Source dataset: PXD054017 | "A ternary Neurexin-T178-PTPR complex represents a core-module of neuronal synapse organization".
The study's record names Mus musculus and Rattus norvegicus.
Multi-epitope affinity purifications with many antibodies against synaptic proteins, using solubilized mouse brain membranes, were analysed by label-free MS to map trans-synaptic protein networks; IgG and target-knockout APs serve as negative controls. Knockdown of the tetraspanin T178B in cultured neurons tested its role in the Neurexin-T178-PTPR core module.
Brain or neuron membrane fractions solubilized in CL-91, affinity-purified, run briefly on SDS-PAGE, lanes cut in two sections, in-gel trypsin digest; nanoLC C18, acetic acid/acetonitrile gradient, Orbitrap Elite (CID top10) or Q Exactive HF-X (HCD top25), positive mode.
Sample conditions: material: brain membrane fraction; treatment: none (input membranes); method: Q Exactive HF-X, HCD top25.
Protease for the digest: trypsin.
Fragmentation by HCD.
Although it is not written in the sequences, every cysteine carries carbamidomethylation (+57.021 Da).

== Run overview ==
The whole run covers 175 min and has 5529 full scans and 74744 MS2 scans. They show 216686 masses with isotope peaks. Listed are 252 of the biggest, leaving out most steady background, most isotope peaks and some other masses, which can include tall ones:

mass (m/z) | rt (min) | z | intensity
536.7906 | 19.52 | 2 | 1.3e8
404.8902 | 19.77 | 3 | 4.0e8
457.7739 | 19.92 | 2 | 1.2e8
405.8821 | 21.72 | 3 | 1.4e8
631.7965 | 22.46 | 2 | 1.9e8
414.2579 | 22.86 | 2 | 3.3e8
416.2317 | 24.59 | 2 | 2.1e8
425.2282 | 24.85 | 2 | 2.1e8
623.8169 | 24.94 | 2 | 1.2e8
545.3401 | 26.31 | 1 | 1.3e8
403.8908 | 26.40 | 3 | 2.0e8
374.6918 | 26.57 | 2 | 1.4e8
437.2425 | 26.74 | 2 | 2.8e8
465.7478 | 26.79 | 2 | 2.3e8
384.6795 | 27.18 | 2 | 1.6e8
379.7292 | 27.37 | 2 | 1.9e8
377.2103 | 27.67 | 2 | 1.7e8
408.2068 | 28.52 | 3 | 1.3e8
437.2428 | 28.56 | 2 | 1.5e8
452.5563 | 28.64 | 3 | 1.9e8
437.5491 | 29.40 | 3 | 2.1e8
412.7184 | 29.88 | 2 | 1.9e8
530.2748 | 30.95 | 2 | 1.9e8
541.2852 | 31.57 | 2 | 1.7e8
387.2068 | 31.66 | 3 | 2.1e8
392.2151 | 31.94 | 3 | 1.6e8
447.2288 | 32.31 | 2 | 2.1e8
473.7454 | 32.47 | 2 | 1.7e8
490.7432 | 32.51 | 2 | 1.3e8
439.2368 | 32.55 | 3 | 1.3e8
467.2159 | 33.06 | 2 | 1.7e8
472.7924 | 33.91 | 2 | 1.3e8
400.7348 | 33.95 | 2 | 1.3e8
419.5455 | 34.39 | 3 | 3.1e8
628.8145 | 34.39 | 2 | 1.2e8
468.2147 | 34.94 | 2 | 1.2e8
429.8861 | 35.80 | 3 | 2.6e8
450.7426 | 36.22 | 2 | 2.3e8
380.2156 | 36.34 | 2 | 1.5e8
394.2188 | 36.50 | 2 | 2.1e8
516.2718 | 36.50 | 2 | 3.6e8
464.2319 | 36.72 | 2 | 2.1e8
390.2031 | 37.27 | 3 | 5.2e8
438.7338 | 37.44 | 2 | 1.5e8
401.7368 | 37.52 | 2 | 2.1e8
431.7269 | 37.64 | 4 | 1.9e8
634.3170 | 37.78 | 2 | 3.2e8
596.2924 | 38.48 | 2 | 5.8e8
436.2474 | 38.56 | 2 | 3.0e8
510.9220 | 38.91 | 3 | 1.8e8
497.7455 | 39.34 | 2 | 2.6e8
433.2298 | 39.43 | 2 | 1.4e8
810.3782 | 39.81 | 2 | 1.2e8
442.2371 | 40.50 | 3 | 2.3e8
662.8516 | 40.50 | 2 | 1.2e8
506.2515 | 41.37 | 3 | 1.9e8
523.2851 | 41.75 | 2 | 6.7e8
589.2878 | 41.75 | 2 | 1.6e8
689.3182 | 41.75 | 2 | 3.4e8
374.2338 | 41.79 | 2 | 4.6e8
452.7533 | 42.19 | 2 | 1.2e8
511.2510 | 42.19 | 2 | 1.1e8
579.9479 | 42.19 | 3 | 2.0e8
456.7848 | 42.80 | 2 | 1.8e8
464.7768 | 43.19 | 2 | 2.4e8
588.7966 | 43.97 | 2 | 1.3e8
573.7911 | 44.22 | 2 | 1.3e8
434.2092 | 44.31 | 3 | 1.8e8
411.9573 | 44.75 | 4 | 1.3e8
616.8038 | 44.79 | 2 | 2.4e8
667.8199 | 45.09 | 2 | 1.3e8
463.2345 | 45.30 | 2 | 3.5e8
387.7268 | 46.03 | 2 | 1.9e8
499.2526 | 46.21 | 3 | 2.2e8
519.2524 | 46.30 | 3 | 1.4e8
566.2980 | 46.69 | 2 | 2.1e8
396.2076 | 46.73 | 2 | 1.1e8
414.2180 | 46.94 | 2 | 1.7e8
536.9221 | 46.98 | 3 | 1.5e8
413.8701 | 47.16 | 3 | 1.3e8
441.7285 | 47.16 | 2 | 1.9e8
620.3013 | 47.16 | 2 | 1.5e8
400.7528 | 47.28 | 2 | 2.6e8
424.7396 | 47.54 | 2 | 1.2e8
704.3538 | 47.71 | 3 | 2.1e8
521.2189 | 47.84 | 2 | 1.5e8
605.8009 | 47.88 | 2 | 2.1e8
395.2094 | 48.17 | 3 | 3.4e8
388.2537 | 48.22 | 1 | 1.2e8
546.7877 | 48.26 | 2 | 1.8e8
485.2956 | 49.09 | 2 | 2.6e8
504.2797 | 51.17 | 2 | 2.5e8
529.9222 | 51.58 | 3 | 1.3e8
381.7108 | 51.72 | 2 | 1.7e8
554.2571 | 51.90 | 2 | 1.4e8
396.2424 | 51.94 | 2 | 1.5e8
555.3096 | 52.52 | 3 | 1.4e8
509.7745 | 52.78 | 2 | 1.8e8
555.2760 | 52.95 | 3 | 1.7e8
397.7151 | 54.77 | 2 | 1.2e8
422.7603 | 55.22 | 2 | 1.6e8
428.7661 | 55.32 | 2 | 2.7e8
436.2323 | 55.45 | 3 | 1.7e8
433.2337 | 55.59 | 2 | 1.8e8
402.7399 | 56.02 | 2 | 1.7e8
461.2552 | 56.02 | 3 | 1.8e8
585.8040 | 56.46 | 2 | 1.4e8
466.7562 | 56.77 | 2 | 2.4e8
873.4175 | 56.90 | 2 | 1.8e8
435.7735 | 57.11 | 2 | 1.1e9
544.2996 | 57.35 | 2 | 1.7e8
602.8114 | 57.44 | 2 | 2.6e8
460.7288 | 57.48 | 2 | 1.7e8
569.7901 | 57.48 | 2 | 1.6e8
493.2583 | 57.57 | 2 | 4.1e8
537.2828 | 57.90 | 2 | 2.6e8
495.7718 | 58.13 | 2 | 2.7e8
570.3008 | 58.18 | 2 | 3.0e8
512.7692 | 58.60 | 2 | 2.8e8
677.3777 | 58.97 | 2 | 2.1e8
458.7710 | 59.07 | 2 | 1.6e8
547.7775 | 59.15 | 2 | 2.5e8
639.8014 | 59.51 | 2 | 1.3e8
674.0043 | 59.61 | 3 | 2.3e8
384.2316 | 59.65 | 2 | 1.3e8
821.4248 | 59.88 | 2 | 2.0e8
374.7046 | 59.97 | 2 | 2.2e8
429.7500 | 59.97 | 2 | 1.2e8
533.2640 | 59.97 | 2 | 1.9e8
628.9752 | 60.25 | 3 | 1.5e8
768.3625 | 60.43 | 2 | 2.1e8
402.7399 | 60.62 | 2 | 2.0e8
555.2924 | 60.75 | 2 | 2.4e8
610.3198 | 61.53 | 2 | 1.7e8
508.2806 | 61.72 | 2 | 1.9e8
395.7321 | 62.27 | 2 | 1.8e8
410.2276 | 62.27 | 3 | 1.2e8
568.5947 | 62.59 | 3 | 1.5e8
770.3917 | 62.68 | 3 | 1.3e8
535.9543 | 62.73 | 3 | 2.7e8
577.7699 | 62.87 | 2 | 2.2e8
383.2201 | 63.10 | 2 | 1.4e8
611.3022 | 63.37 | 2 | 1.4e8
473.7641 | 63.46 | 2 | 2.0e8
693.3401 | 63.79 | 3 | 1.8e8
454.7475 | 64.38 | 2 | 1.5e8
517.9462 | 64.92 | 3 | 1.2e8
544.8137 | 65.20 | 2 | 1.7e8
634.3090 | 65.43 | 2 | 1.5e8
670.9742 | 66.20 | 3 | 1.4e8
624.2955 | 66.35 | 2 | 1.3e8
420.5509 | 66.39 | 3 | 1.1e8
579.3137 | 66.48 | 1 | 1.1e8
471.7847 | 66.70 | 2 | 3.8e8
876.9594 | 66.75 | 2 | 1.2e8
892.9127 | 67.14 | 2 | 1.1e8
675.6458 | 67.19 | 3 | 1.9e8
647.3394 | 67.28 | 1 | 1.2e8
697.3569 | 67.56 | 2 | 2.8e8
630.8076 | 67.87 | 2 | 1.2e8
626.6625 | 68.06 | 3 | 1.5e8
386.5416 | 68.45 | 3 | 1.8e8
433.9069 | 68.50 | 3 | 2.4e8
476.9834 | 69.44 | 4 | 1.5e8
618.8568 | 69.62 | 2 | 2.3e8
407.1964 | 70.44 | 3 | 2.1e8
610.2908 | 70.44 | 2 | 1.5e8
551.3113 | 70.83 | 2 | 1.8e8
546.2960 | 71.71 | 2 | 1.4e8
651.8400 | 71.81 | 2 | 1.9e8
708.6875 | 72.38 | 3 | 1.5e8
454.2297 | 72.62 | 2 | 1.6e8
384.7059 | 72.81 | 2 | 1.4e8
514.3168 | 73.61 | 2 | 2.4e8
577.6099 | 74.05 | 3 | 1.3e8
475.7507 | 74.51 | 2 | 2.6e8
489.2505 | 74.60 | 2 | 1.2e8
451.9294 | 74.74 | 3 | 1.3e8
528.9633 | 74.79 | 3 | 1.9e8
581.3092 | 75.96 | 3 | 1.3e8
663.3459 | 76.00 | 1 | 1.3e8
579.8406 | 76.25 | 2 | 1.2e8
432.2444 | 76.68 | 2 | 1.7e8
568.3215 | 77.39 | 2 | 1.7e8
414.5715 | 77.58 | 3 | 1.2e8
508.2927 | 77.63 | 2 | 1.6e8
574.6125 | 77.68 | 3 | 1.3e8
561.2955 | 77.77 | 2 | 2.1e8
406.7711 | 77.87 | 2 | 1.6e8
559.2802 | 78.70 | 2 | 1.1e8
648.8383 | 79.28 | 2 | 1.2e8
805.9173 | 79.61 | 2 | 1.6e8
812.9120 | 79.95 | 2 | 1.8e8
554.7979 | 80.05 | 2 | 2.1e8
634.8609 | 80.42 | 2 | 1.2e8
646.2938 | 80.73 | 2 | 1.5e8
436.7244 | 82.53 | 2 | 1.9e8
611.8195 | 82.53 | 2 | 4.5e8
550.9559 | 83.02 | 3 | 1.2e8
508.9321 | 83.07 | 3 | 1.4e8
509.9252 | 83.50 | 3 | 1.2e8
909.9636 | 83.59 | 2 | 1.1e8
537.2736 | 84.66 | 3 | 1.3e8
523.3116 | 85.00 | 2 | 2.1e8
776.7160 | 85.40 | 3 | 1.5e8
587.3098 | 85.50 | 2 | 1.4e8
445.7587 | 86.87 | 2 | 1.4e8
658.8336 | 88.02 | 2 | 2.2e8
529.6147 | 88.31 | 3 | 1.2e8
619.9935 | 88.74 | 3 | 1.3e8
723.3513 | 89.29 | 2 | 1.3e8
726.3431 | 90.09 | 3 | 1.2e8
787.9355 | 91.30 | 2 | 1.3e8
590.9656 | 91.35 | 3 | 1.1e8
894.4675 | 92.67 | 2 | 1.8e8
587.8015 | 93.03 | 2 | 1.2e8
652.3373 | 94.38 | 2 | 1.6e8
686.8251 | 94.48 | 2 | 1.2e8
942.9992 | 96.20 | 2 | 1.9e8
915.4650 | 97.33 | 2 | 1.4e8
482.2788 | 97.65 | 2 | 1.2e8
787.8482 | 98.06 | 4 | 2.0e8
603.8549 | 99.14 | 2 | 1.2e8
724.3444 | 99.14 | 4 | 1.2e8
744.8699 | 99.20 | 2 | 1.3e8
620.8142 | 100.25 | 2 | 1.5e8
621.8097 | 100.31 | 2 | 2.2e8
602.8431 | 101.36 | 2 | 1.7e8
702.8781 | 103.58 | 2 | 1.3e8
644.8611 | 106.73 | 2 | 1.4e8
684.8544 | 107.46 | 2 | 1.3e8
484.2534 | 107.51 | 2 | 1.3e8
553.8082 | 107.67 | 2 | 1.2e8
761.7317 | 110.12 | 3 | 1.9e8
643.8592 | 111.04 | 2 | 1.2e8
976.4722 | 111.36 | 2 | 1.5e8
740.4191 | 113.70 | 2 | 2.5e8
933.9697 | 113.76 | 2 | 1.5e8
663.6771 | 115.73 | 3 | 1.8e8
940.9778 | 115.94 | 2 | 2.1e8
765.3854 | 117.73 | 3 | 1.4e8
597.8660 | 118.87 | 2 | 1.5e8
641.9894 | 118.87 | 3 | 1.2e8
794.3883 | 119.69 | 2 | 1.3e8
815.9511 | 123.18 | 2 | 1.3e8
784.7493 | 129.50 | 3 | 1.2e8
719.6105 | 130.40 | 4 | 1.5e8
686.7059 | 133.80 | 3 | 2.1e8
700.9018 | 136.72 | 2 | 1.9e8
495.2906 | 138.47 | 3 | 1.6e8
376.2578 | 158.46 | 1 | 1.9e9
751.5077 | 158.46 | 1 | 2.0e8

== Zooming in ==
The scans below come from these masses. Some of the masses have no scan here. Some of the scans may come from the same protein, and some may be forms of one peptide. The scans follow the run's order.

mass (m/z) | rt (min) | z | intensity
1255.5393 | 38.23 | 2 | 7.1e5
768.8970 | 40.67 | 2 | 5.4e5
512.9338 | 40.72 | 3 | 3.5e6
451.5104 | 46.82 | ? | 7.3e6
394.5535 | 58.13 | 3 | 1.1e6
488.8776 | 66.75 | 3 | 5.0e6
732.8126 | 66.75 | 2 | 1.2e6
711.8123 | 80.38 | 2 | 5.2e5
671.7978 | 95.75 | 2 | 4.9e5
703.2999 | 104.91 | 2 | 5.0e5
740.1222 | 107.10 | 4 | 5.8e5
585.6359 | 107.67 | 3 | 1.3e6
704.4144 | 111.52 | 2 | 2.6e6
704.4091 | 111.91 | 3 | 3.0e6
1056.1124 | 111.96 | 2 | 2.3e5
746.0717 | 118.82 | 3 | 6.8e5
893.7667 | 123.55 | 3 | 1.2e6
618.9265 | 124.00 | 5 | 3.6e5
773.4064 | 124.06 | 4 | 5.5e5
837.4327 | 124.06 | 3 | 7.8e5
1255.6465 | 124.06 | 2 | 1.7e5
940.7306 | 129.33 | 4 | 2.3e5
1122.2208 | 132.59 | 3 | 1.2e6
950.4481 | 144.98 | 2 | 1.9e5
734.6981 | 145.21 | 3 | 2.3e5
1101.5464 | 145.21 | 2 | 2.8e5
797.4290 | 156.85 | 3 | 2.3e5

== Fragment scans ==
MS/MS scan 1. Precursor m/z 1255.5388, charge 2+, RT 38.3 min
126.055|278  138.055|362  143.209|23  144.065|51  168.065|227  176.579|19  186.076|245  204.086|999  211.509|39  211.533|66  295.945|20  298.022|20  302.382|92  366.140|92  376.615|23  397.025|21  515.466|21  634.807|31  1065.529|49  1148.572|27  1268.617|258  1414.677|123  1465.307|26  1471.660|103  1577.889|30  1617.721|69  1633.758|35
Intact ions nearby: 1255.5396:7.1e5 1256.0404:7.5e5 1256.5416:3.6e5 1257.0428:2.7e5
Leading candidate: unidentified

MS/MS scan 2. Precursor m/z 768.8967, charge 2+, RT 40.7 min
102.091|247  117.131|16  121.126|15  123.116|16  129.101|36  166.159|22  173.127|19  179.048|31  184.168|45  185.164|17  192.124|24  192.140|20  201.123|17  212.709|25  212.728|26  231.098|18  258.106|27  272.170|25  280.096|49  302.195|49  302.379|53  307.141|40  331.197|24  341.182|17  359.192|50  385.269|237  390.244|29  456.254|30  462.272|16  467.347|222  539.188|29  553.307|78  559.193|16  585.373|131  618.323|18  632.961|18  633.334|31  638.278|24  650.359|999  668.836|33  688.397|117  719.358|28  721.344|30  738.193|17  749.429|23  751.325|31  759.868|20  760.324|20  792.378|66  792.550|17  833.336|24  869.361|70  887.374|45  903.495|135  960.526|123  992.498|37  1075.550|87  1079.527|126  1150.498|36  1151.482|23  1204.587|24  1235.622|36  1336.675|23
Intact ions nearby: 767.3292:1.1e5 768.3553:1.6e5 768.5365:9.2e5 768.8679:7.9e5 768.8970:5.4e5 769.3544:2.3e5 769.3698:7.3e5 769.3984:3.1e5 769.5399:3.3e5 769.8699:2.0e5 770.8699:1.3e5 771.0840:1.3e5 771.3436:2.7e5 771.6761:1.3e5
Leading candidate: VTTGVSSIASEDSRK, 0.99
Source protein: Teneurin-2 (Tenm2, Q9WTS5)
Interpreted peaks: {"129.101": "y1-H2O", "173.127": "a2", "201.123": "b2", "331.197": "a4", "341.182": "b4-H2O", "359.192": "b4", "390.244": "y3", "618.323": "y12^2", "668.836": "y13^2", "719.358": "y14^2", "721.344": "y6", "792.378": "y7", "992.498": "y9", "1079.527": "y10", "1235.622": "y12", "1336.675": "y13"}
Probably co-isolated: GSSTEDGPGVPPPSPR (2+, m/z 768.87): y2 272.170, y4 456.254, y5 553.307, y6 650.359, y7 749.429, b10 887.374, y9 903.495, y10 960.526, y11 1075.550, y12 1204.587

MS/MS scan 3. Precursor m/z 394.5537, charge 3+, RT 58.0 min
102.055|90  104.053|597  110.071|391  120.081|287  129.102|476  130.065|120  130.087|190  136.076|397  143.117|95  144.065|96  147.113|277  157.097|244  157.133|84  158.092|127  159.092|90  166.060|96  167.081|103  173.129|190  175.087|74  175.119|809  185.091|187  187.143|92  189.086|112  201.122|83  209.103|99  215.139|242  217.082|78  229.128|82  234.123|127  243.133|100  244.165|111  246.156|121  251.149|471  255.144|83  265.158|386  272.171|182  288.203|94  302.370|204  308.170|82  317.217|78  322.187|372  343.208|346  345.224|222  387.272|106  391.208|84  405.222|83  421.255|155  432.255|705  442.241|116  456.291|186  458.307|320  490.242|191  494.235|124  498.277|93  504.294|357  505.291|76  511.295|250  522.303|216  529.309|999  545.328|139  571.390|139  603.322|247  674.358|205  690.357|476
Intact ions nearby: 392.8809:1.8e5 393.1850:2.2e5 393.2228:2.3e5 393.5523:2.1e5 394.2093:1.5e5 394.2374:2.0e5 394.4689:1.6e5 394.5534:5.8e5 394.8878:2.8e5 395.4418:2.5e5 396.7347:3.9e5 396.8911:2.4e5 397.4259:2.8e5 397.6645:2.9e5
Leading candidate: LHAVTMPSVAR, 0.99
Source protein: Teneurin-2 (Tenm2, Q9WTS5)
Interpreted peaks: {"104.053": "imm M", "110.071": "imm H", "157.097": "internal-PS-CO", "158.092": "y1-NH3", "167.081": "internal-PS-H2O", "173.129": "internal-VT-CO", "175.119": "y1", "185.091": "internal-PS", "201.122": "internal-VT", "209.103": "internal-HA", "229.128": "y2-NH3", "246.156": "y2", "251.149": "b2", "265.158": "y5^2", "308.170": "internal-HAV", "322.187": "b3", "345.224": "y3", "421.255": "b4", "432.255": "y4", "504.294": "b5-H2O", "505.291": "b5-H2O+i", "511.295": "y5-H2O", "522.303": "b5", "529.309": "y5"}

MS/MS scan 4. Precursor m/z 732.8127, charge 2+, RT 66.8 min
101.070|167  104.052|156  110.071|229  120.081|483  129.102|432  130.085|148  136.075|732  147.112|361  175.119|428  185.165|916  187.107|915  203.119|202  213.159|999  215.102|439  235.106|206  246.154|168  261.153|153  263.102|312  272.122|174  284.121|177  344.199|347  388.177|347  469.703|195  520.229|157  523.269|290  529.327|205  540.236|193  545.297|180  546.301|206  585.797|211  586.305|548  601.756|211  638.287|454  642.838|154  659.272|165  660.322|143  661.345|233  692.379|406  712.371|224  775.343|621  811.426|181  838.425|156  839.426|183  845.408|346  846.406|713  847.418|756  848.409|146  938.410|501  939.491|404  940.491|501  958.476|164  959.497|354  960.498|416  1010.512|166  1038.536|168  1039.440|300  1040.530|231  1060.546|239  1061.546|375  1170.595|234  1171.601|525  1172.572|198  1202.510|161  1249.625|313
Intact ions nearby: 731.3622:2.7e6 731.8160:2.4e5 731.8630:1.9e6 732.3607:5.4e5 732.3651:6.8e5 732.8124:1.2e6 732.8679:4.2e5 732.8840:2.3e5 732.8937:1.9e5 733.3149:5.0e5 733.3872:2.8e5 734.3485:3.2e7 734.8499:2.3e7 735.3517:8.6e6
Leading candidate: FDYTYHDNSFR, 0.99
Source protein: Teneurin-2 (Tenm2, Q9WTS5)
Interpreted peaks: {"110.071": "imm H", "120.081": "imm F", "136.075": "imm Y", "175.119": "y1", "235.106": "a2", "263.102": "b2", "388.177": "y6^2", "469.703": "y7^2", "520.229": "y8^2", "523.269": "y4", "601.756": "y9^2", "638.287": "y5", "659.272": "y10^2", "775.343": "y6", "938.410": "y7", "1039.440": "y8", "1202.510": "y9"}

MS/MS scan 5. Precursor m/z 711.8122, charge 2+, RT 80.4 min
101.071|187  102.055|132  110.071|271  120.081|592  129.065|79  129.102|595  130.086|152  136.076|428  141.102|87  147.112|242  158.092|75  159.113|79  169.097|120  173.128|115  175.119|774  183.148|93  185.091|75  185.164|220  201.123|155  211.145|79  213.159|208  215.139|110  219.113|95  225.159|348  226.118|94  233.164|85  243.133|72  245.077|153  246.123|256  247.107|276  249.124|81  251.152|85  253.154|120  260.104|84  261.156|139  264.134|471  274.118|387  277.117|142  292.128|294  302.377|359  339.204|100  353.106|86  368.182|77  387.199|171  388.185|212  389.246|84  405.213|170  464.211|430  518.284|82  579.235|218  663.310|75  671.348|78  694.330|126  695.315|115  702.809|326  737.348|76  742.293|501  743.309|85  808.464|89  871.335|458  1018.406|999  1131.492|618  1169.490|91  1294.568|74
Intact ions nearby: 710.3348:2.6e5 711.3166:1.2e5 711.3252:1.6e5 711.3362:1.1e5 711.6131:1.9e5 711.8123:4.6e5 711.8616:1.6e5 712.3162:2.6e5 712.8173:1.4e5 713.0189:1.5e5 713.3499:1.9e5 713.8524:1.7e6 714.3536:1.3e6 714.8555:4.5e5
Leading candidate: QYIFEYDSSDR, 0.99
Source protein: Teneurin-2 (Tenm2, Q9WTS5)
Interpreted peaks: {"101.071": "a1", "102.055": "imm E", "120.081": "imm F", "136.076": "imm Y", "158.092": "y1-NH3", "175.119": "y1", "233.164": "internal-IF-CO", "249.124": "internal-FE-CO", "261.156": "internal-IF", "264.134": "a2", "274.118": "b2-H2O", "277.117": "internal-FE", "292.128": "b2", "387.199": "b3-H2O", "388.185": "b3-NH3", "405.213": "b3", "464.211": "y4", "579.235": "y5", "663.310": "b5-H2O", "702.809": "precursor-H2O^2", "742.293": "y6", "743.309": "y6+i", "871.335": "y7", "1018.406": "y8", "1131.492": "y9", "1294.568": "y10"}

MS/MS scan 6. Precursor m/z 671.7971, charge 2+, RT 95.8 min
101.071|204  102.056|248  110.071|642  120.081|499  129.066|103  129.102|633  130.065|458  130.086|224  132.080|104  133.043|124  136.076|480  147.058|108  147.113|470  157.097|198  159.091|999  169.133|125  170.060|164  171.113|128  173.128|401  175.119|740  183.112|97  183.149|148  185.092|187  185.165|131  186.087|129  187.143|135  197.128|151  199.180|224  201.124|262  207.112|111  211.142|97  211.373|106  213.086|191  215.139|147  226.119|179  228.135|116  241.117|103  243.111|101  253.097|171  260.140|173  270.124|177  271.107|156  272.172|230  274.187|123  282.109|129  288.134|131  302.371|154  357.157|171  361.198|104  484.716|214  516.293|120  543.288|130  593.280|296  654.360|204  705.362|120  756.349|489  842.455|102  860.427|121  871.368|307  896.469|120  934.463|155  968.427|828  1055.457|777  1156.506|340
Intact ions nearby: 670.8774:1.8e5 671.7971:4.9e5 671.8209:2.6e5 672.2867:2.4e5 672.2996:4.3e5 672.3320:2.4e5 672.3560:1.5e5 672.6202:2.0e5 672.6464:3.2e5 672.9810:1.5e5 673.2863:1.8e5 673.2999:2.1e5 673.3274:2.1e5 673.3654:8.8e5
Leading candidate: WTSPDYTMWR, 0.99
Source protein: Teneurin-2 (Tenm2, Q9WTS5)
Interpreted peaks: {"136.076": "imm Y", "159.091": "imm W", "175.119": "y1", "260.140": "a2", "270.124": "b2-H2O", "288.134": "b2", "357.157": "b3-H2O", "361.198": "y2", "484.716": "y7^2", "593.280": "y4", "756.349": "y5", "871.368": "y6", "968.427": "y7", "1055.457": "y8", "1156.506": "y9"}

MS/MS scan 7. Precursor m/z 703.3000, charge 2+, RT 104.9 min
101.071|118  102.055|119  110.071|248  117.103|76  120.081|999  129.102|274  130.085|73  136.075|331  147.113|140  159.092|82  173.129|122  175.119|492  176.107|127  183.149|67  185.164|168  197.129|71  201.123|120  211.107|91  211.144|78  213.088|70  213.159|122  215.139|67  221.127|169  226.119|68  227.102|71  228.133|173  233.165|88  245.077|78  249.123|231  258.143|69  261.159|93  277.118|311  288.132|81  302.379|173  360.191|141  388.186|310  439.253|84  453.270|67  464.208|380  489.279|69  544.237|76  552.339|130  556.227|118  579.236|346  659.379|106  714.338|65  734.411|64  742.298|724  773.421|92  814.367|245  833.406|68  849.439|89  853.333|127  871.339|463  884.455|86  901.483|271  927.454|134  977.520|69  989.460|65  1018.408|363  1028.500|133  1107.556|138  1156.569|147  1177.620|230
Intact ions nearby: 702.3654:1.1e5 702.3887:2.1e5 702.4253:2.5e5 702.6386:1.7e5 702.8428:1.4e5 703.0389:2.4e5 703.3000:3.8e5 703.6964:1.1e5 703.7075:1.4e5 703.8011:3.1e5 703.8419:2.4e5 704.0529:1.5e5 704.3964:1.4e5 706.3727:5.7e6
Against scan 5, this peptide measures about 17.02 Da lighter. Shared peaks include scan 5's y1, y4, y5, y6, y7 and y8. Shifted by that mass: that scan's b3 to 388.186.
Leading candidate: [-17.0265]-QYIFEYDSSDR, 0.99
Source protein: Teneurin-2 (Tenm2, Q9WTS5)
Interpreted peaks: {"101.071": "imm Q", "102.055": "imm E", "120.081": "imm F", "136.075": "imm Y", "175.119": "y1", "233.165": "internal-IF-CO", "261.159": "internal-IF", "277.118": "internal-FE", "360.191": "a3", "388.186": "b3", "464.208": "y4", "579.236": "y5", "742.298": "y6", "853.333": "y7-H2O", "871.339": "y7", "1018.408": "y8"}
Probably co-isolated: FTGATIFEEYAR (2+, m/z 702.84): b2 249.123, y6 814.367, y7 927.454, y8 1028.500, y10 1156.569

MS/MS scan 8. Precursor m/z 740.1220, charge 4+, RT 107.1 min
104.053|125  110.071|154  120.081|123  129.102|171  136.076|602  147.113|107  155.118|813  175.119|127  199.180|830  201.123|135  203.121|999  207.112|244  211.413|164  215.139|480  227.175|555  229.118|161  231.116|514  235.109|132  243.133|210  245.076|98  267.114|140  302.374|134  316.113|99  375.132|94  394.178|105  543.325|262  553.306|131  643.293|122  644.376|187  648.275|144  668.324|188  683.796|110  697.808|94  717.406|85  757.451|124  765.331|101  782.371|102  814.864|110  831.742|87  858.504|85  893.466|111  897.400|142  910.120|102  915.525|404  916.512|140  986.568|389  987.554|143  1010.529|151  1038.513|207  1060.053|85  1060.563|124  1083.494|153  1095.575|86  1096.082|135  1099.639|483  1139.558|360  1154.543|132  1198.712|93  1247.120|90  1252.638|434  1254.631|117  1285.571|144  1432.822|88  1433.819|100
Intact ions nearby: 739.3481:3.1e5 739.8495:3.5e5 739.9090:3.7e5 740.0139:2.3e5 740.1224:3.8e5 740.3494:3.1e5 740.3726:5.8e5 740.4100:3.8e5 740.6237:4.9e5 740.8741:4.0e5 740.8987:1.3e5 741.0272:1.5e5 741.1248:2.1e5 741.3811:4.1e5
Leading candidate: VMYAN[+0.9840]GMAVSFHSEPHVLAGTITPTIGR, 0.85
Source protein: Teneurin-2 (Tenm2, Q9WTS5)
Interpreted peaks: {"104.053": "imm M", "110.071": "imm H", "120.081": "imm F", "136.076": "imm Y", "175.119": "y1", "203.121": "a2", "207.112": "internal-YA-CO", "215.139": "internal-TI", "231.116": "b2", "235.109": "internal-YA", "375.132": "internal-AN[+0.9840]GM", "394.178": "b3", "543.325": "y5", "644.376": "y6", "757.451": "y7", "831.742": "y24^3", "858.504": "y8", "893.466": "y17^2", "915.525": "y9", "986.568": "y10", "1010.529": "y19^2", "1060.053": "y20^2", "1060.563": "y20^2+i", "1095.575": "y21^2", "1096.082": "y21^2+i", "1099.639": "y11", "1198.712": "y12", "1247.120": "y24^2", "1432.822": "y14", "1433.819": "y14+i"}

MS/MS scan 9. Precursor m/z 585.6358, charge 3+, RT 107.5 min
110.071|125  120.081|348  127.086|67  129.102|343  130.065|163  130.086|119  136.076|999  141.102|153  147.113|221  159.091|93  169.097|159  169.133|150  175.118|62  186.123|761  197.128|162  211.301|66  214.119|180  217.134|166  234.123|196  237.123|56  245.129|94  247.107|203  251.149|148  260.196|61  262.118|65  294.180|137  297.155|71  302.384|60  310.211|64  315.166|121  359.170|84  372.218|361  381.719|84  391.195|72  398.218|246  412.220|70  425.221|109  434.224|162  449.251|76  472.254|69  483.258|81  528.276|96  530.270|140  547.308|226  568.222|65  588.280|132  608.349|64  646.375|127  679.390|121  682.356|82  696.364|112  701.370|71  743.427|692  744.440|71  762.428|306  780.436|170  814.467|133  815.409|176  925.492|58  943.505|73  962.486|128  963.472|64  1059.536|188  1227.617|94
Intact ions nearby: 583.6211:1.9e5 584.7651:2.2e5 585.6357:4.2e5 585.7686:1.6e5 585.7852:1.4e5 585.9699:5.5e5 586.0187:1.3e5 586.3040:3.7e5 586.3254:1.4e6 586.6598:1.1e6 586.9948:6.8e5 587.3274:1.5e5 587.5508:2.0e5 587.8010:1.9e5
Leading candidate: NVGKEPAPFNLYMFK, 0.99
Source protein: Teneurin-2 (Tenm2, Q9WTS5)
Interpreted peaks: {"120.081": "imm F", "129.102": "y1-H2O", "130.086": "y1-NH3", "136.076": "imm Y", "147.113": "y1", "186.123": "a2", "214.119": "b2", "294.180": "y2", "297.155": "internal-GKE-H2O", "315.166": "internal-GKE", "359.170": "internal-PFN", "391.195": "internal-NLY", "412.220": "internal-GKEP", "425.221": "y3", "472.254": "internal-PFNL", "528.276": "b5", "530.270": "y8^2", "588.280": "y4", "696.364": "b7", "701.370": "y5", "815.409": "y6", "962.486": "y7", "1059.536": "y8", "1227.617": "y10"}
Probably co-isolated: IHFPLATYAPVISAEK (3+, m/z 586.33): b2 251.149, b3 398.218, y4 434.224, y5 547.308, b5 608.349, y6 646.375, b6 679.390, y7 743.427, b7 780.436, y8 814.467, b8 943.505

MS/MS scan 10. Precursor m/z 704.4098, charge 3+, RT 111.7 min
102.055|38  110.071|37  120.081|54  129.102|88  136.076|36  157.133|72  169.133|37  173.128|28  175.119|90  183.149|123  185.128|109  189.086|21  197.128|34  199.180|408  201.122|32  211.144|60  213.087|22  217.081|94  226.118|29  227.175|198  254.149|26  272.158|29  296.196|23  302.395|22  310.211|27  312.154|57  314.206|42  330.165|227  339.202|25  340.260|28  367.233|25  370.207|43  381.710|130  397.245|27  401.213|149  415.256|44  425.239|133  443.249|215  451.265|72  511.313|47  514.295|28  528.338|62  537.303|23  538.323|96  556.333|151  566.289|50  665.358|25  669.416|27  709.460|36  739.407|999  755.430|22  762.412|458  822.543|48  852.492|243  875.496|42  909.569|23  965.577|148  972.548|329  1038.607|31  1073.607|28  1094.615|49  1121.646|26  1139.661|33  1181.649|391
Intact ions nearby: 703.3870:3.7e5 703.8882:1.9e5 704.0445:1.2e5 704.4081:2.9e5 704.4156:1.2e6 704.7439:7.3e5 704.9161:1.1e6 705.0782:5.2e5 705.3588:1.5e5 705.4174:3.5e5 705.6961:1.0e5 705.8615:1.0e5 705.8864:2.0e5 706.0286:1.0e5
Leading candidate: IASIKPVISETPLPVDLYR, 0.99
Source protein: Teneurin-2 (Tenm2, Q9WTS5)
Interpreted peaks: {"102.055": "imm E", "136.076": "imm Y", "157.133": "a2", "175.119": "y1", "185.128": "b2", "254.149": "b3-H2O", "272.158": "b3", "310.211": "internal-PVI", "312.154": "internal-PVD", "330.165": "internal-ISE", "367.233": "b4-H2O", "381.710": "y6^2", "397.245": "internal-PVIS", "425.239": "internal-LPVD", "451.265": "y3", "537.303": "y9^2", "566.289": "y4", "665.358": "y5", "709.460": "b7", "762.412": "y6", "822.543": "b8", "875.496": "y7", "909.569": "b9", "972.548": "y8", "1038.607": "b10", "1073.607": "y9", "1121.646": "b11-H2O", "1139.661": "b11"}
Probably co-isolated: LISELLPQIPER (2+, m/z 704.41): b2 227.175, b3 314.206, y3 401.213, b4 443.249, y4 514.295, b5 556.333, b6 669.416, y6 739.407, y7 852.492, y8 965.577, y9 1094.615, y10 1181.649

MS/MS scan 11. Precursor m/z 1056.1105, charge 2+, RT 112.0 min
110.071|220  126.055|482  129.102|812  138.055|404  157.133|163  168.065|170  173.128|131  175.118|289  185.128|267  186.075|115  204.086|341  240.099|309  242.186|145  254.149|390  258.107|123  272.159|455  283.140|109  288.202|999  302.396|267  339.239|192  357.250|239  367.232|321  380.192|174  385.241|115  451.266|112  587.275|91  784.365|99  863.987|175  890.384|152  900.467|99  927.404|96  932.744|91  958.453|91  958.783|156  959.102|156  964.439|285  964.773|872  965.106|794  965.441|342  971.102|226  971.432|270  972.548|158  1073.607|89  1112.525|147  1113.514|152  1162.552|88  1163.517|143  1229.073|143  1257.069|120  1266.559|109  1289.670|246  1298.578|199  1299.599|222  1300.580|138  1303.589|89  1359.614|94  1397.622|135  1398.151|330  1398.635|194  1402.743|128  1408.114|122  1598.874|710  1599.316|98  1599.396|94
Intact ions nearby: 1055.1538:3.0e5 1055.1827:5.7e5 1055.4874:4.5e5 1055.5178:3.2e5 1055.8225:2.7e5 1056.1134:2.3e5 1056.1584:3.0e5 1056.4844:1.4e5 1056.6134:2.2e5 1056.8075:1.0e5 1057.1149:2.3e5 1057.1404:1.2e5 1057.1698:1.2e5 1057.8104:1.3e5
Same neutral mass as scan 10, in a different charge state and at about the same time. Shared peaks include scan 10's b2, b3, y1, y3 and y8.
Leading candidate: IASIKPVISETPLPVDLYR, 0.99
Source protein: Teneurin-2 (Tenm2, Q9WTS5)
Interpreted peaks: {"157.133": "a2", "175.118": "y1", "185.128": "b2", "254.149": "b3-H2O", "272.159": "b3", "339.239": "internal-IKP", "357.250": "a4", "367.232": "b4-H2O", "385.241": "b4", "451.266": "y3", "863.987": "y15^2", "972.548": "y8", "1289.670": "y11", "1402.743": "y12", "1598.874": "y14"}

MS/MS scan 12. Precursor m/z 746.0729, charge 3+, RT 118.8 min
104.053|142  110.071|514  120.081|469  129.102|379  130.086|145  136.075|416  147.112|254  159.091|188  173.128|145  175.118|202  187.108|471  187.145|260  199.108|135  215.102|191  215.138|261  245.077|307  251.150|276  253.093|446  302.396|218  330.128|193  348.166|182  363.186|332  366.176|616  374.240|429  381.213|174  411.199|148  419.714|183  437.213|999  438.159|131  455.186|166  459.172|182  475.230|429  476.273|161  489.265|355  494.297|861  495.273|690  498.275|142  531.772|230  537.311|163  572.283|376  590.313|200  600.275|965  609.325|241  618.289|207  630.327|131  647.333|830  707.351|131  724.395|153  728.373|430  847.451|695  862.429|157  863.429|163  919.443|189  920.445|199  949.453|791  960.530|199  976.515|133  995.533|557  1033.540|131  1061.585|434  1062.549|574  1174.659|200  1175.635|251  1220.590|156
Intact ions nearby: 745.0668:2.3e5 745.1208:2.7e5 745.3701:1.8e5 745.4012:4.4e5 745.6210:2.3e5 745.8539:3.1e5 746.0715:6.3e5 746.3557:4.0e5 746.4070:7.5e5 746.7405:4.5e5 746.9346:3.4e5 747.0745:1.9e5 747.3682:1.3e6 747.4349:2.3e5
Leading candidate: HLLMPDNQIITLTVGTN[+0.9840]GGLK, 0.99
Source protein: Teneurin-2 (Tenm2, Q9WTS5)
Interpreted peaks: {"104.053": "imm M", "110.071": "imm H", "129.102": "y1-H2O", "130.086": "y1-NH3", "147.112": "y1", "187.145": "internal-IT-CO", "215.138": "internal-IT", "251.150": "b2", "374.240": "y4", "411.199": "b7^2", "455.186": "internal-PDNQ", "475.230": "b8^2", "489.265": "y5", "495.273": "b4", "531.772": "b9^2", "590.313": "y6", "647.333": "y7", "707.351": "b6", "847.451": "y9", "949.453": "b8", "960.530": "y10", "1061.585": "y11", "1062.549": "b9", "1174.659": "y12", "1175.635": "b10"}

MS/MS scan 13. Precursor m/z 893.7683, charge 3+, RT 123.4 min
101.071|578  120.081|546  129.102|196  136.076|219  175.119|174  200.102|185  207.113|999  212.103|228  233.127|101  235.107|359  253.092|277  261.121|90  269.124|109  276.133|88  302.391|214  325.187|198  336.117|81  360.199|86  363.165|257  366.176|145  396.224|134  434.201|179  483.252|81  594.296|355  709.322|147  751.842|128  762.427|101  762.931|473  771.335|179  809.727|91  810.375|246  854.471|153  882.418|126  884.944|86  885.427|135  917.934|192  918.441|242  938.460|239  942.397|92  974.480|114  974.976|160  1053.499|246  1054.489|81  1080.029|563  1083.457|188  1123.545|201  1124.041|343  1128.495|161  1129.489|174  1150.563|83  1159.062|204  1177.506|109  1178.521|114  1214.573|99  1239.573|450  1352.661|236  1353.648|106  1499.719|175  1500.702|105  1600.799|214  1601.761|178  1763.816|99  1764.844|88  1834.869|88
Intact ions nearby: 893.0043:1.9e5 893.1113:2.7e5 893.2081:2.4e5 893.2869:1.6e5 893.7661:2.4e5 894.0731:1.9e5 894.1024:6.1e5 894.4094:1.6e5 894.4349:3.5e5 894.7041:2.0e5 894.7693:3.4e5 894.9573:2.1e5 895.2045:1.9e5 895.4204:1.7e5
Leading candidate: SFQASPNLAYTFIWDKTDAYGQR, 0.99
Source protein: Teneurin-2 (Tenm2, Q9WTS5)
Interpreted peaks: {"101.071": "imm Q", "120.081": "imm F", "136.076": "imm Y", "175.119": "y1", "200.102": "internal-QA", "207.113": "a2", "212.103": "internal-PN", "235.107": "b2", "276.133": "internal-FQ", "325.187": "internal-PNL", "360.199": "y3", "363.165": "b3", "396.224": "internal-PNLA", "434.201": "b4", "594.296": "y5", "709.322": "y6", "810.375": "y7", "882.418": "y14^2", "917.934": "y15^2", "918.441": "y15^2+i", "938.460": "y8", "974.480": "y16^2", "974.976": "y16^2+i", "1053.499": "y9", "1054.489": "y9+i", "1080.029": "y18^2", "1123.545": "y19^2", "1124.041": "y19^2+i", "1150.563": "y20-NH3^2", "1159.062": "y20^2", "1214.573": "y21-NH3^2", "1239.573": "y10", "1352.661": "y11", "1353.648": "y11+i", "1499.719": "y12", "1500.702": "y12+i", "1763.816": "y14", "1764.844": "y14+i", "1834.869": "y15"}
Probably co-isolated: DHLFEESTFAPYIDELSDEQHR (3+, m/z 893.41): b2 253.092, b3 366.176, b6 771.335, y9 1128.495, b10 1177.506

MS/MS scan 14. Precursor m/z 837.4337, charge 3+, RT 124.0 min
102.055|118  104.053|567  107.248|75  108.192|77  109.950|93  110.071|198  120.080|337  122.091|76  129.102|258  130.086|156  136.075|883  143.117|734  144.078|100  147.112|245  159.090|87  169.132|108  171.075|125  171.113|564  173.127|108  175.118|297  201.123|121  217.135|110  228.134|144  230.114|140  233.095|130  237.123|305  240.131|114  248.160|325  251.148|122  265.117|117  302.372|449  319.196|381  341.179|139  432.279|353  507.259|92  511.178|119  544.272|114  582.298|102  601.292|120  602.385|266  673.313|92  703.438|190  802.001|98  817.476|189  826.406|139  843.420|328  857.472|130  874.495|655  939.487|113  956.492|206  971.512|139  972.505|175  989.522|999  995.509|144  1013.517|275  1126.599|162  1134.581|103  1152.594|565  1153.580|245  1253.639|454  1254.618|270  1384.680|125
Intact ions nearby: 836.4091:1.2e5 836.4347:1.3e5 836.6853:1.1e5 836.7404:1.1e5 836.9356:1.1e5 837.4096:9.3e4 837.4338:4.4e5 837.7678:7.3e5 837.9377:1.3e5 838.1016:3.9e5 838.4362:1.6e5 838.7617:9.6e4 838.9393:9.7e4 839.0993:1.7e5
Leading candidate: AVSTQNLELGLMTYDGNTGLLATK, 0.99
Source protein: Teneurin-2 (Tenm2, Q9WTS5)
Interpreted peaks: {"102.055": "imm E", "104.053": "imm M", "129.102": "y1-H2O", "130.086": "y1-NH3", "136.075": "imm Y", "143.117": "a2", "147.112": "y1", "171.113": "b2", "228.134": "internal-NL", "230.114": "internal-TQ", "233.095": "internal-MT", "237.123": "internal-TY-CO", "240.131": "b3-H2O", "248.160": "y2", "265.117": "internal-TY", "319.196": "y3", "341.179": "b4-H2O", "432.279": "y4", "511.178": "internal-MTYD", "601.292": "b6", "602.385": "y6", "703.438": "y7", "817.476": "y8", "843.420": "b8", "857.472": "y9-NH3", "874.495": "y9", "939.487": "b9-NH3", "956.492": "b9", "971.512": "y10-H2O", "972.505": "y10-NH3", "989.522": "y10", "995.509": "b10-H2O", "1013.517": "b10", "1126.599": "b11", "1134.581": "y11-H2O", "1152.594": "y11", "1153.580": "y11+i", "1253.639": "y12", "1384.680": "y13"}

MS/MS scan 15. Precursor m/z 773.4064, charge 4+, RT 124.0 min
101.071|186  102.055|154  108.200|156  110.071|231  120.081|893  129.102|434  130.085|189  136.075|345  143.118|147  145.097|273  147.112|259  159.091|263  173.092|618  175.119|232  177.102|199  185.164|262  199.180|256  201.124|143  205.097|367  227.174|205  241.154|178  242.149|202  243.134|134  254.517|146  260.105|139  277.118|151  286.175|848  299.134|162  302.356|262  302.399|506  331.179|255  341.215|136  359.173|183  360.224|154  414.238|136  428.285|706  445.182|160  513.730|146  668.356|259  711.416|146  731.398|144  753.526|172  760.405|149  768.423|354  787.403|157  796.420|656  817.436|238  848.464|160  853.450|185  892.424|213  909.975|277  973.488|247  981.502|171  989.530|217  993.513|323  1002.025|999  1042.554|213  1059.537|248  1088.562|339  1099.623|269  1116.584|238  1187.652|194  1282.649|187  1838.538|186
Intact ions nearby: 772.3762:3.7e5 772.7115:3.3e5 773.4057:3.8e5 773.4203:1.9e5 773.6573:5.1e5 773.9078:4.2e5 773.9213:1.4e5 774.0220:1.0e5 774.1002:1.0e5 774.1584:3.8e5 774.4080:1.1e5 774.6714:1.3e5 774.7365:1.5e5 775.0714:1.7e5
Leading candidate: TALLQGFELDPSNLGGWSLDKHHTLNVK, 0.90
Source protein: Teneurin-2 (Tenm2, Q9WTS5)
Interpreted peaks: {"101.071": "imm Q", "102.055": "imm E", "110.071": "imm H", "120.081": "imm F", "129.102": "y1-H2O", "130.085": "y1-NH3", "145.097": "a2", "147.112": "y1", "159.091": "imm W", "173.092": "b2", "177.102": "internal-GF-CO", "199.180": "internal-LL-CO", "201.124": "internal-SL", "205.097": "internal-GF", "227.174": "internal-LL", "242.149": "internal-LQ", "243.134": "internal-EL", "277.118": "internal-FE", "286.175": "b3", "299.134": "internal-PSN", "360.224": "y3", "668.356": "y18^3", "711.416": "y6", "731.398": "b7", "787.403": "y21^3", "796.420": "y14^2", "848.464": "y7", "909.975": "y16^2", "993.513": "y18-NH3^2", "1002.025": "y18^2", "1059.537": "y19^2", "1088.562": "b10", "1187.652": "y10-NH3", "1282.649": "y23^2"}

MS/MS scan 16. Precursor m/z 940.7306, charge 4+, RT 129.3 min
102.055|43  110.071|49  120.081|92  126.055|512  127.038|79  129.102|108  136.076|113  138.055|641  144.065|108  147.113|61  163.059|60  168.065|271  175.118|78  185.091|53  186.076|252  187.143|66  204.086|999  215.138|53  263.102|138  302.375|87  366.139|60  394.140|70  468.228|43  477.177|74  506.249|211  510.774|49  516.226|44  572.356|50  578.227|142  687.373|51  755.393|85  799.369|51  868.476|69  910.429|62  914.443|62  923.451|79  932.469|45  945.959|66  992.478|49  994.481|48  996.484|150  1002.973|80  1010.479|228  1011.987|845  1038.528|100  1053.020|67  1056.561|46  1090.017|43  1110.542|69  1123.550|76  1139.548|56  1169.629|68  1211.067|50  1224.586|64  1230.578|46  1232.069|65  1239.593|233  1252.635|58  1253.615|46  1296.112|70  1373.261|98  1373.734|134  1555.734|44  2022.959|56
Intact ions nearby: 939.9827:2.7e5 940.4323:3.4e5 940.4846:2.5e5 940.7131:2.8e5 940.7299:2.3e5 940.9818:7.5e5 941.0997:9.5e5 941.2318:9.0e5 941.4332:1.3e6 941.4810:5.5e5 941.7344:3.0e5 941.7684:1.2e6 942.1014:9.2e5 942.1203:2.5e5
Leading candidate: KVDQNGIISTLLGSNDLTAVRPLSCDSSMDVAQVR, 0.90
Source protein: Teneurin-2 (Tenm2, Q9WTS5)
Interpreted peaks: {"175.118": "y1", "572.356": "y5", "687.373": "y6", "755.393": "b7", "868.476": "b8", "910.429": "y16^2", "923.451": "b26^3", "945.959": "y17^2", "992.478": "y9", "996.484": "y18^2", "1038.528": "b10-H2O", "1053.020": "y19^2", "1056.561": "b10", "1110.542": "y20^2", "1169.629": "b11", "1211.067": "y22^2", "1230.578": "y23-H2O^2", "1239.593": "y23^2", "1296.112": "y24^2"}

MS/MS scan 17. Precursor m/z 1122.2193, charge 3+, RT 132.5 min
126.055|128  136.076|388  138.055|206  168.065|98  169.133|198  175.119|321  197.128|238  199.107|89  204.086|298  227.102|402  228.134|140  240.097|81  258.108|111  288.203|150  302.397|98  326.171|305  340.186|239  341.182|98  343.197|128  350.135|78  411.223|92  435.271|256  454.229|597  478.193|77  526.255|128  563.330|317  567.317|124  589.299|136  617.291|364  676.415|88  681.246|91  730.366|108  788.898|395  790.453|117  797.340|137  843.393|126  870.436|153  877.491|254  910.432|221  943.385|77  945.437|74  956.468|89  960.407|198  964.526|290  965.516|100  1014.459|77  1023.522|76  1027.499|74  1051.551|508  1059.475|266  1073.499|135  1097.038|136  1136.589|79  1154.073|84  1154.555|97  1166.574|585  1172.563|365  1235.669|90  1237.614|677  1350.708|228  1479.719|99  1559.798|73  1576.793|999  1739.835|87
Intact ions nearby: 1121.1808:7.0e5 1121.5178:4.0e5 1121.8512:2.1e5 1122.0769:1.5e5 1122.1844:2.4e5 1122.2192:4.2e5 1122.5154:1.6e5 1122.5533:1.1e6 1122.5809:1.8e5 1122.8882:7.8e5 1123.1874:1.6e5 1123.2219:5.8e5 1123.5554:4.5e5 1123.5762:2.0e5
Leading candidate: VQGYEGYYVLPVEQYPELADSSSNIQFLR, 0.99
Source protein: Teneurin-2 (Tenm2, Q9WTS5)
Interpreted peaks: {"136.076": "imm Y", "169.133": "internal-PV-CO", "175.119": "y1", "197.128": "internal-PV", "199.107": "internal-PE-CO", "227.102": "internal-PE", "228.134": "b2", "240.097": "internal-EQ-H2O", "258.108": "internal-EQ", "288.203": "y2", "326.171": "internal-PVE", "340.186": "internal-PEL", "350.135": "internal-GYE", "411.223": "internal-PELA", "435.271": "y3", "454.229": "internal-PVEQ", "478.193": "internal-QGYE", "526.255": "internal-PELAD", "563.330": "y4", "617.291": "internal-PVEQY", "676.415": "y5", "788.898": "y14^2", "790.453": "y6", "797.340": "b7", "870.436": "y15^2", "877.491": "y7", "943.385": "b8-NH3", "960.407": "b8", "964.526": "y8", "965.516": "y8+i", "1027.499": "y26^3", "1051.551": "y9", "1059.475": "b9", "1097.038": "y19^2", "1154.555": "b10-H2O", "1166.574": "y10", "1172.563": "b10", "1237.614": "y11", "1350.708": "y12", "1479.719": "y13", "1576.793": "y14", "1739.835": "y15"}

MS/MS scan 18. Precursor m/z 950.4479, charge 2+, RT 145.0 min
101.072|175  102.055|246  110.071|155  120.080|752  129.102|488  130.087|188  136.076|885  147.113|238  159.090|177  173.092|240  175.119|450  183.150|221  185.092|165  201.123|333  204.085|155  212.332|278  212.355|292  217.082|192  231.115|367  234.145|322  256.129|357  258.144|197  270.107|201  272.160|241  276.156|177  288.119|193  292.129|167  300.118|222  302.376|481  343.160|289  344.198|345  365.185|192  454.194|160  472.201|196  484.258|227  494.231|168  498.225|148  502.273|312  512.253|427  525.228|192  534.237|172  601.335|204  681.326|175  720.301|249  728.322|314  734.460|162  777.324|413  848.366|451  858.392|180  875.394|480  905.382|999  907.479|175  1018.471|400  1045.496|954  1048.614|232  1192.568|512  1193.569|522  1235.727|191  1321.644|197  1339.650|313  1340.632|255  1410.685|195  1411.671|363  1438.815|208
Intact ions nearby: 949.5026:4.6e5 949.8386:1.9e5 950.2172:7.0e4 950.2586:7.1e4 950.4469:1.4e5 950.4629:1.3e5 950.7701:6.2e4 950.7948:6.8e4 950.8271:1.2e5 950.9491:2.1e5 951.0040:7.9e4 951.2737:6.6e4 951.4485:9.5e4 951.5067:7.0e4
Leading candidate: ATTSEAFFGIFSEFMSK, 0.99
Source protein: Delphilin (Grid2ip, Q0QWG9)
Interpreted peaks: {"102.055": "imm E", "120.080": "imm F", "129.102": "y1-H2O", "130.087": "y1-NH3", "147.113": "y1", "173.092": "b2", "234.145": "y2", "256.129": "b3-H2O", "270.107": "internal-SEA-H2O", "288.119": "internal-SEA", "343.160": "b4-H2O", "365.185": "y3", "472.201": "b5-H2O", "512.253": "y4", "728.322": "y6", "875.394": "y7", "1045.496": "y9", "1192.568": "y10", "1193.569": "y10+i", "1410.685": "y12"}

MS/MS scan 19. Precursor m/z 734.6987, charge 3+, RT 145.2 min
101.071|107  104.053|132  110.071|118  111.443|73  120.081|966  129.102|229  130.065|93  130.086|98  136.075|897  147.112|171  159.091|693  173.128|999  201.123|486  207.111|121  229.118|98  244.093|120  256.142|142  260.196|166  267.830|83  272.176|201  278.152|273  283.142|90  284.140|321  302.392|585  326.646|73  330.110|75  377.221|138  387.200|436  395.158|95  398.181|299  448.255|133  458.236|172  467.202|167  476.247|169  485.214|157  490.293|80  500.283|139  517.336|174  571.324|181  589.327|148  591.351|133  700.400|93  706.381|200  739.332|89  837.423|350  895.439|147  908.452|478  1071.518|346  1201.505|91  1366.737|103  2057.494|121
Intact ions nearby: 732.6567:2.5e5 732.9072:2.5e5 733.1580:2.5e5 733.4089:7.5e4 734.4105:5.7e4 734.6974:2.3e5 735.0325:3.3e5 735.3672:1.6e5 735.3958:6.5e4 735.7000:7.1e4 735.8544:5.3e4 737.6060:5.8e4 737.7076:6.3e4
Leading candidate: TVWLPWNSFYAMDTLVMK, 0.99
Source protein: Teneurin-2 (Tenm2, Q9WTS5)
Interpreted peaks: {"104.053": "imm M", "120.081": "imm F", "129.102": "y1-H2O", "130.086": "y1-NH3", "136.075": "imm Y", "147.112": "y1", "159.091": "imm W", "173.128": "a2", "201.123": "b2", "256.142": "internal-PW-CO", "278.152": "y2", "284.140": "internal-PW", "377.221": "y3", "387.200": "b3", "398.181": "internal-PWN", "485.214": "internal-PWNS", "500.283": "b4", "591.351": "y5", "706.381": "y6", "837.423": "y7", "908.452": "y8", "1071.518": "y9"}

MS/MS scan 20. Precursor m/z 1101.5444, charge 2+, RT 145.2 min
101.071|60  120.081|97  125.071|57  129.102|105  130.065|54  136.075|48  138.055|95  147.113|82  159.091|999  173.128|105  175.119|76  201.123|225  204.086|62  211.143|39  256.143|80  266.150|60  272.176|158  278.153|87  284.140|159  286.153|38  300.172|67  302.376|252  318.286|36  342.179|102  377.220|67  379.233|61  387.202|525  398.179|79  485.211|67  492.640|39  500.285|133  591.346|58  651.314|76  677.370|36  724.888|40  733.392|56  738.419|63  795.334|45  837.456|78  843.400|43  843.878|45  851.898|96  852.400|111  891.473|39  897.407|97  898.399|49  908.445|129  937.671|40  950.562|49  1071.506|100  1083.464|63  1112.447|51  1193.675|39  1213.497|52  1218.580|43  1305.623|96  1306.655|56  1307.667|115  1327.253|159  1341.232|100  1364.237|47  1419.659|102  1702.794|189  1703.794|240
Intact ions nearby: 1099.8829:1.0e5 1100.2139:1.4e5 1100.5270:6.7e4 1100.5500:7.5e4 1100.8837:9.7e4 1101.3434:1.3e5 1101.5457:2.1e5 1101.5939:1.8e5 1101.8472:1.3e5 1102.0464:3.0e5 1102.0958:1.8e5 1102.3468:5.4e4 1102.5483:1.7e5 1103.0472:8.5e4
Same neutral mass as scan 19, in a different charge state and at about the same time. Recurring here: that scan's b3, b4, y1, y2, y3, y5, y8 and y9.
Leading candidate: TVWLPWNSFYAMDTLVMK, 0.99
Source protein: Teneurin-2 (Tenm2, Q9WTS5)
Interpreted peaks: {"120.081": "imm F", "129.102": "y1-H2O", "136.075": "imm Y", "147.113": "y1", "159.091": "imm W", "173.128": "a2", "201.123": "b2", "211.143": "internal-LP", "256.143": "internal-PW-CO", "272.176": "internal-WL-CO", "278.153": "y2", "284.140": "internal-PW", "300.172": "internal-WL", "377.220": "y3", "387.202": "b3", "398.179": "internal-PWN", "485.211": "internal-PWNS", "500.285": "b4", "591.346": "y5", "795.334": "internal-PWNSFY", "851.898": "y14^2", "852.400": "y14^2+i", "908.445": "y8", "1071.506": "y9", "1218.580": "y10", "1305.623": "y11", "1419.659": "y12", "1702.794": "y14", "1703.794": "y14+i"}
Probably co-isolated: ERLEPIVLQNGQSLVLPCRPPIGLPPAIIFWMDNSFQR (4+, m/z 1101.09): y1 175.119, b2 286.153, y5 651.314, b6 738.419, b8 950.562, y8 1083.464

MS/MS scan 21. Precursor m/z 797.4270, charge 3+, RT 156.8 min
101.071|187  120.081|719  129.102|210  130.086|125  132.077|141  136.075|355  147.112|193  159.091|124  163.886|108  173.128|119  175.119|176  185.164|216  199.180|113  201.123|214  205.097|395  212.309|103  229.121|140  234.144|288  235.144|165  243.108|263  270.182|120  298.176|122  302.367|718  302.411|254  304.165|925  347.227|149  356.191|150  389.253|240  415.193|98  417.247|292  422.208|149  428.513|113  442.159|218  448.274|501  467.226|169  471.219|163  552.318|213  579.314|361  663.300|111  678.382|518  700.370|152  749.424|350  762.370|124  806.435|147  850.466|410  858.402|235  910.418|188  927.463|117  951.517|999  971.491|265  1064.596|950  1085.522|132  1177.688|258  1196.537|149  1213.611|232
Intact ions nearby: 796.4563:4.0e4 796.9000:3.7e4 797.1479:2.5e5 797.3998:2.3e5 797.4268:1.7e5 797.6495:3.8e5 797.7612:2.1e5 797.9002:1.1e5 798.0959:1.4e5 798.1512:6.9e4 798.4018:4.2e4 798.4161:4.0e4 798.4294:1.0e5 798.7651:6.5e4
Leading candidate: FGVIYYDINQIITTAVMTLSK, 0.99
Source protein: Teneurin-2 (Tenm2, Q9WTS5)
Interpreted peaks: {"101.071": "imm Q", "120.081": "imm F", "129.102": "y1-H2O", "130.086": "y1-NH3", "136.075": "imm Y", "147.112": "y1", "173.128": "internal-LS-CO", "201.123": "internal-LS", "205.097": "b2", "229.121": "internal-DI", "234.144": "y2", "243.108": "internal-NQ", "270.182": "internal-GVI", "304.165": "b3", "347.227": "y3", "356.191": "internal-INQ", "389.253": "a4", "417.247": "b4", "442.159": "internal-YYD", "448.274": "y4", "471.219": "internal-DINQ", "579.314": "y5", "678.382": "y6", "749.424": "y7", "850.466": "y8", "858.402": "b7", "951.517": "y9", "971.491": "b8", "1064.596": "y10", "1085.522": "b9", "1177.688": "y11", "1196.537": "b10-NH3"}

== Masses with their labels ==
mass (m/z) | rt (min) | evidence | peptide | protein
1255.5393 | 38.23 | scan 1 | unknown | -
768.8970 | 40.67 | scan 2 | VTTGVSSIASEDSRK | Tenm2
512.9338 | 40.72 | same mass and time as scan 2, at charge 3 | VTTGVSSIASEDSRK | Tenm2
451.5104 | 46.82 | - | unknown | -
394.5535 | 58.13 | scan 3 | LHAVTMPSVAR | Tenm2
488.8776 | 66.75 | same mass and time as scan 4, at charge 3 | FDYTYHDNSFR | Tenm2
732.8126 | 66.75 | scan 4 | FDYTYHDNSFR | Tenm2
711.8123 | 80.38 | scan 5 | QYIFEYDSSDR | Tenm2
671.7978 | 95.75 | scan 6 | WTSPDYTMWR | Tenm2
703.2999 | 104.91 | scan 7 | [-17.0265]-QYIFEYDSSDR | Tenm2
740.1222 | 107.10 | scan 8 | VMYAN[+0.9840]GMAVSFHSEPHVLAGTITPTIGR | Tenm2
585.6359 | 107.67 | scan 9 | NVGKEPAPFNLYMFK | Tenm2
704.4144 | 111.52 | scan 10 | IASIKPVISETPLPVDLYR | Tenm2
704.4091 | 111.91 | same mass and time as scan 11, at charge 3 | IASIKPVISETPLPVDLYR | Tenm2
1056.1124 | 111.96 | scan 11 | IASIKPVISETPLPVDLYR | Tenm2
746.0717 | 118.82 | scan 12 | HLLMPDNQIITLTVGTN[+0.9840]GGLK | Tenm2
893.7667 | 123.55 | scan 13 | SFQASPNLAYTFIWDKTDAYGQR | Tenm2
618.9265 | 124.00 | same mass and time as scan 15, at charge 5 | TALLQGFELDPSNLGGWSLDKHHTLNVK | Tenm2
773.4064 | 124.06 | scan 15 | TALLQGFELDPSNLGGWSLDKHHTLNVK | Tenm2
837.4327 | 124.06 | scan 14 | AVSTQNLELGLMTYDGNTGLLATK | Tenm2
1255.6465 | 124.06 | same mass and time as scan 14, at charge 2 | AVSTQNLELGLMTYDGNTGLLATK | Tenm2
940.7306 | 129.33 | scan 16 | KVDQNGIISTLLGSNDLTAVRPLSCDSSMDVAQVR | Tenm2
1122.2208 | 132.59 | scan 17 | VQGYEGYYVLPVEQYPELADSSSNIQFLR | Tenm2
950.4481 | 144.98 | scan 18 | ATTSEAFFGIFSEFMSK | Grid2ip
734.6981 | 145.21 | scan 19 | TVWLPWNSFYAMDTLVMK | Tenm2
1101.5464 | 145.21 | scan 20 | TVWLPWNSFYAMDTLVMK | Tenm2
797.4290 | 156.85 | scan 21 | FGVIYYDINQIITTAVMTLSK | Tenm2

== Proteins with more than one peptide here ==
- Scans 2, 3, 4, 5, 6, 7, 8, 9, 10, 11, 12, 13, 14, 15, 16, 17, 19, 20 and 21: 16 peptides of Teneurin-2 (Tenm2, Q9WTS5). These scans cover residues 983-1000, 1103-1125, 1153-1180, 1369-1403, 1638-1682, 1768-1795, 1940-1961, 2079-2108, 2122-2142, 2427-2451, 2571-2585 and 2729-2757 of its 2764 residues.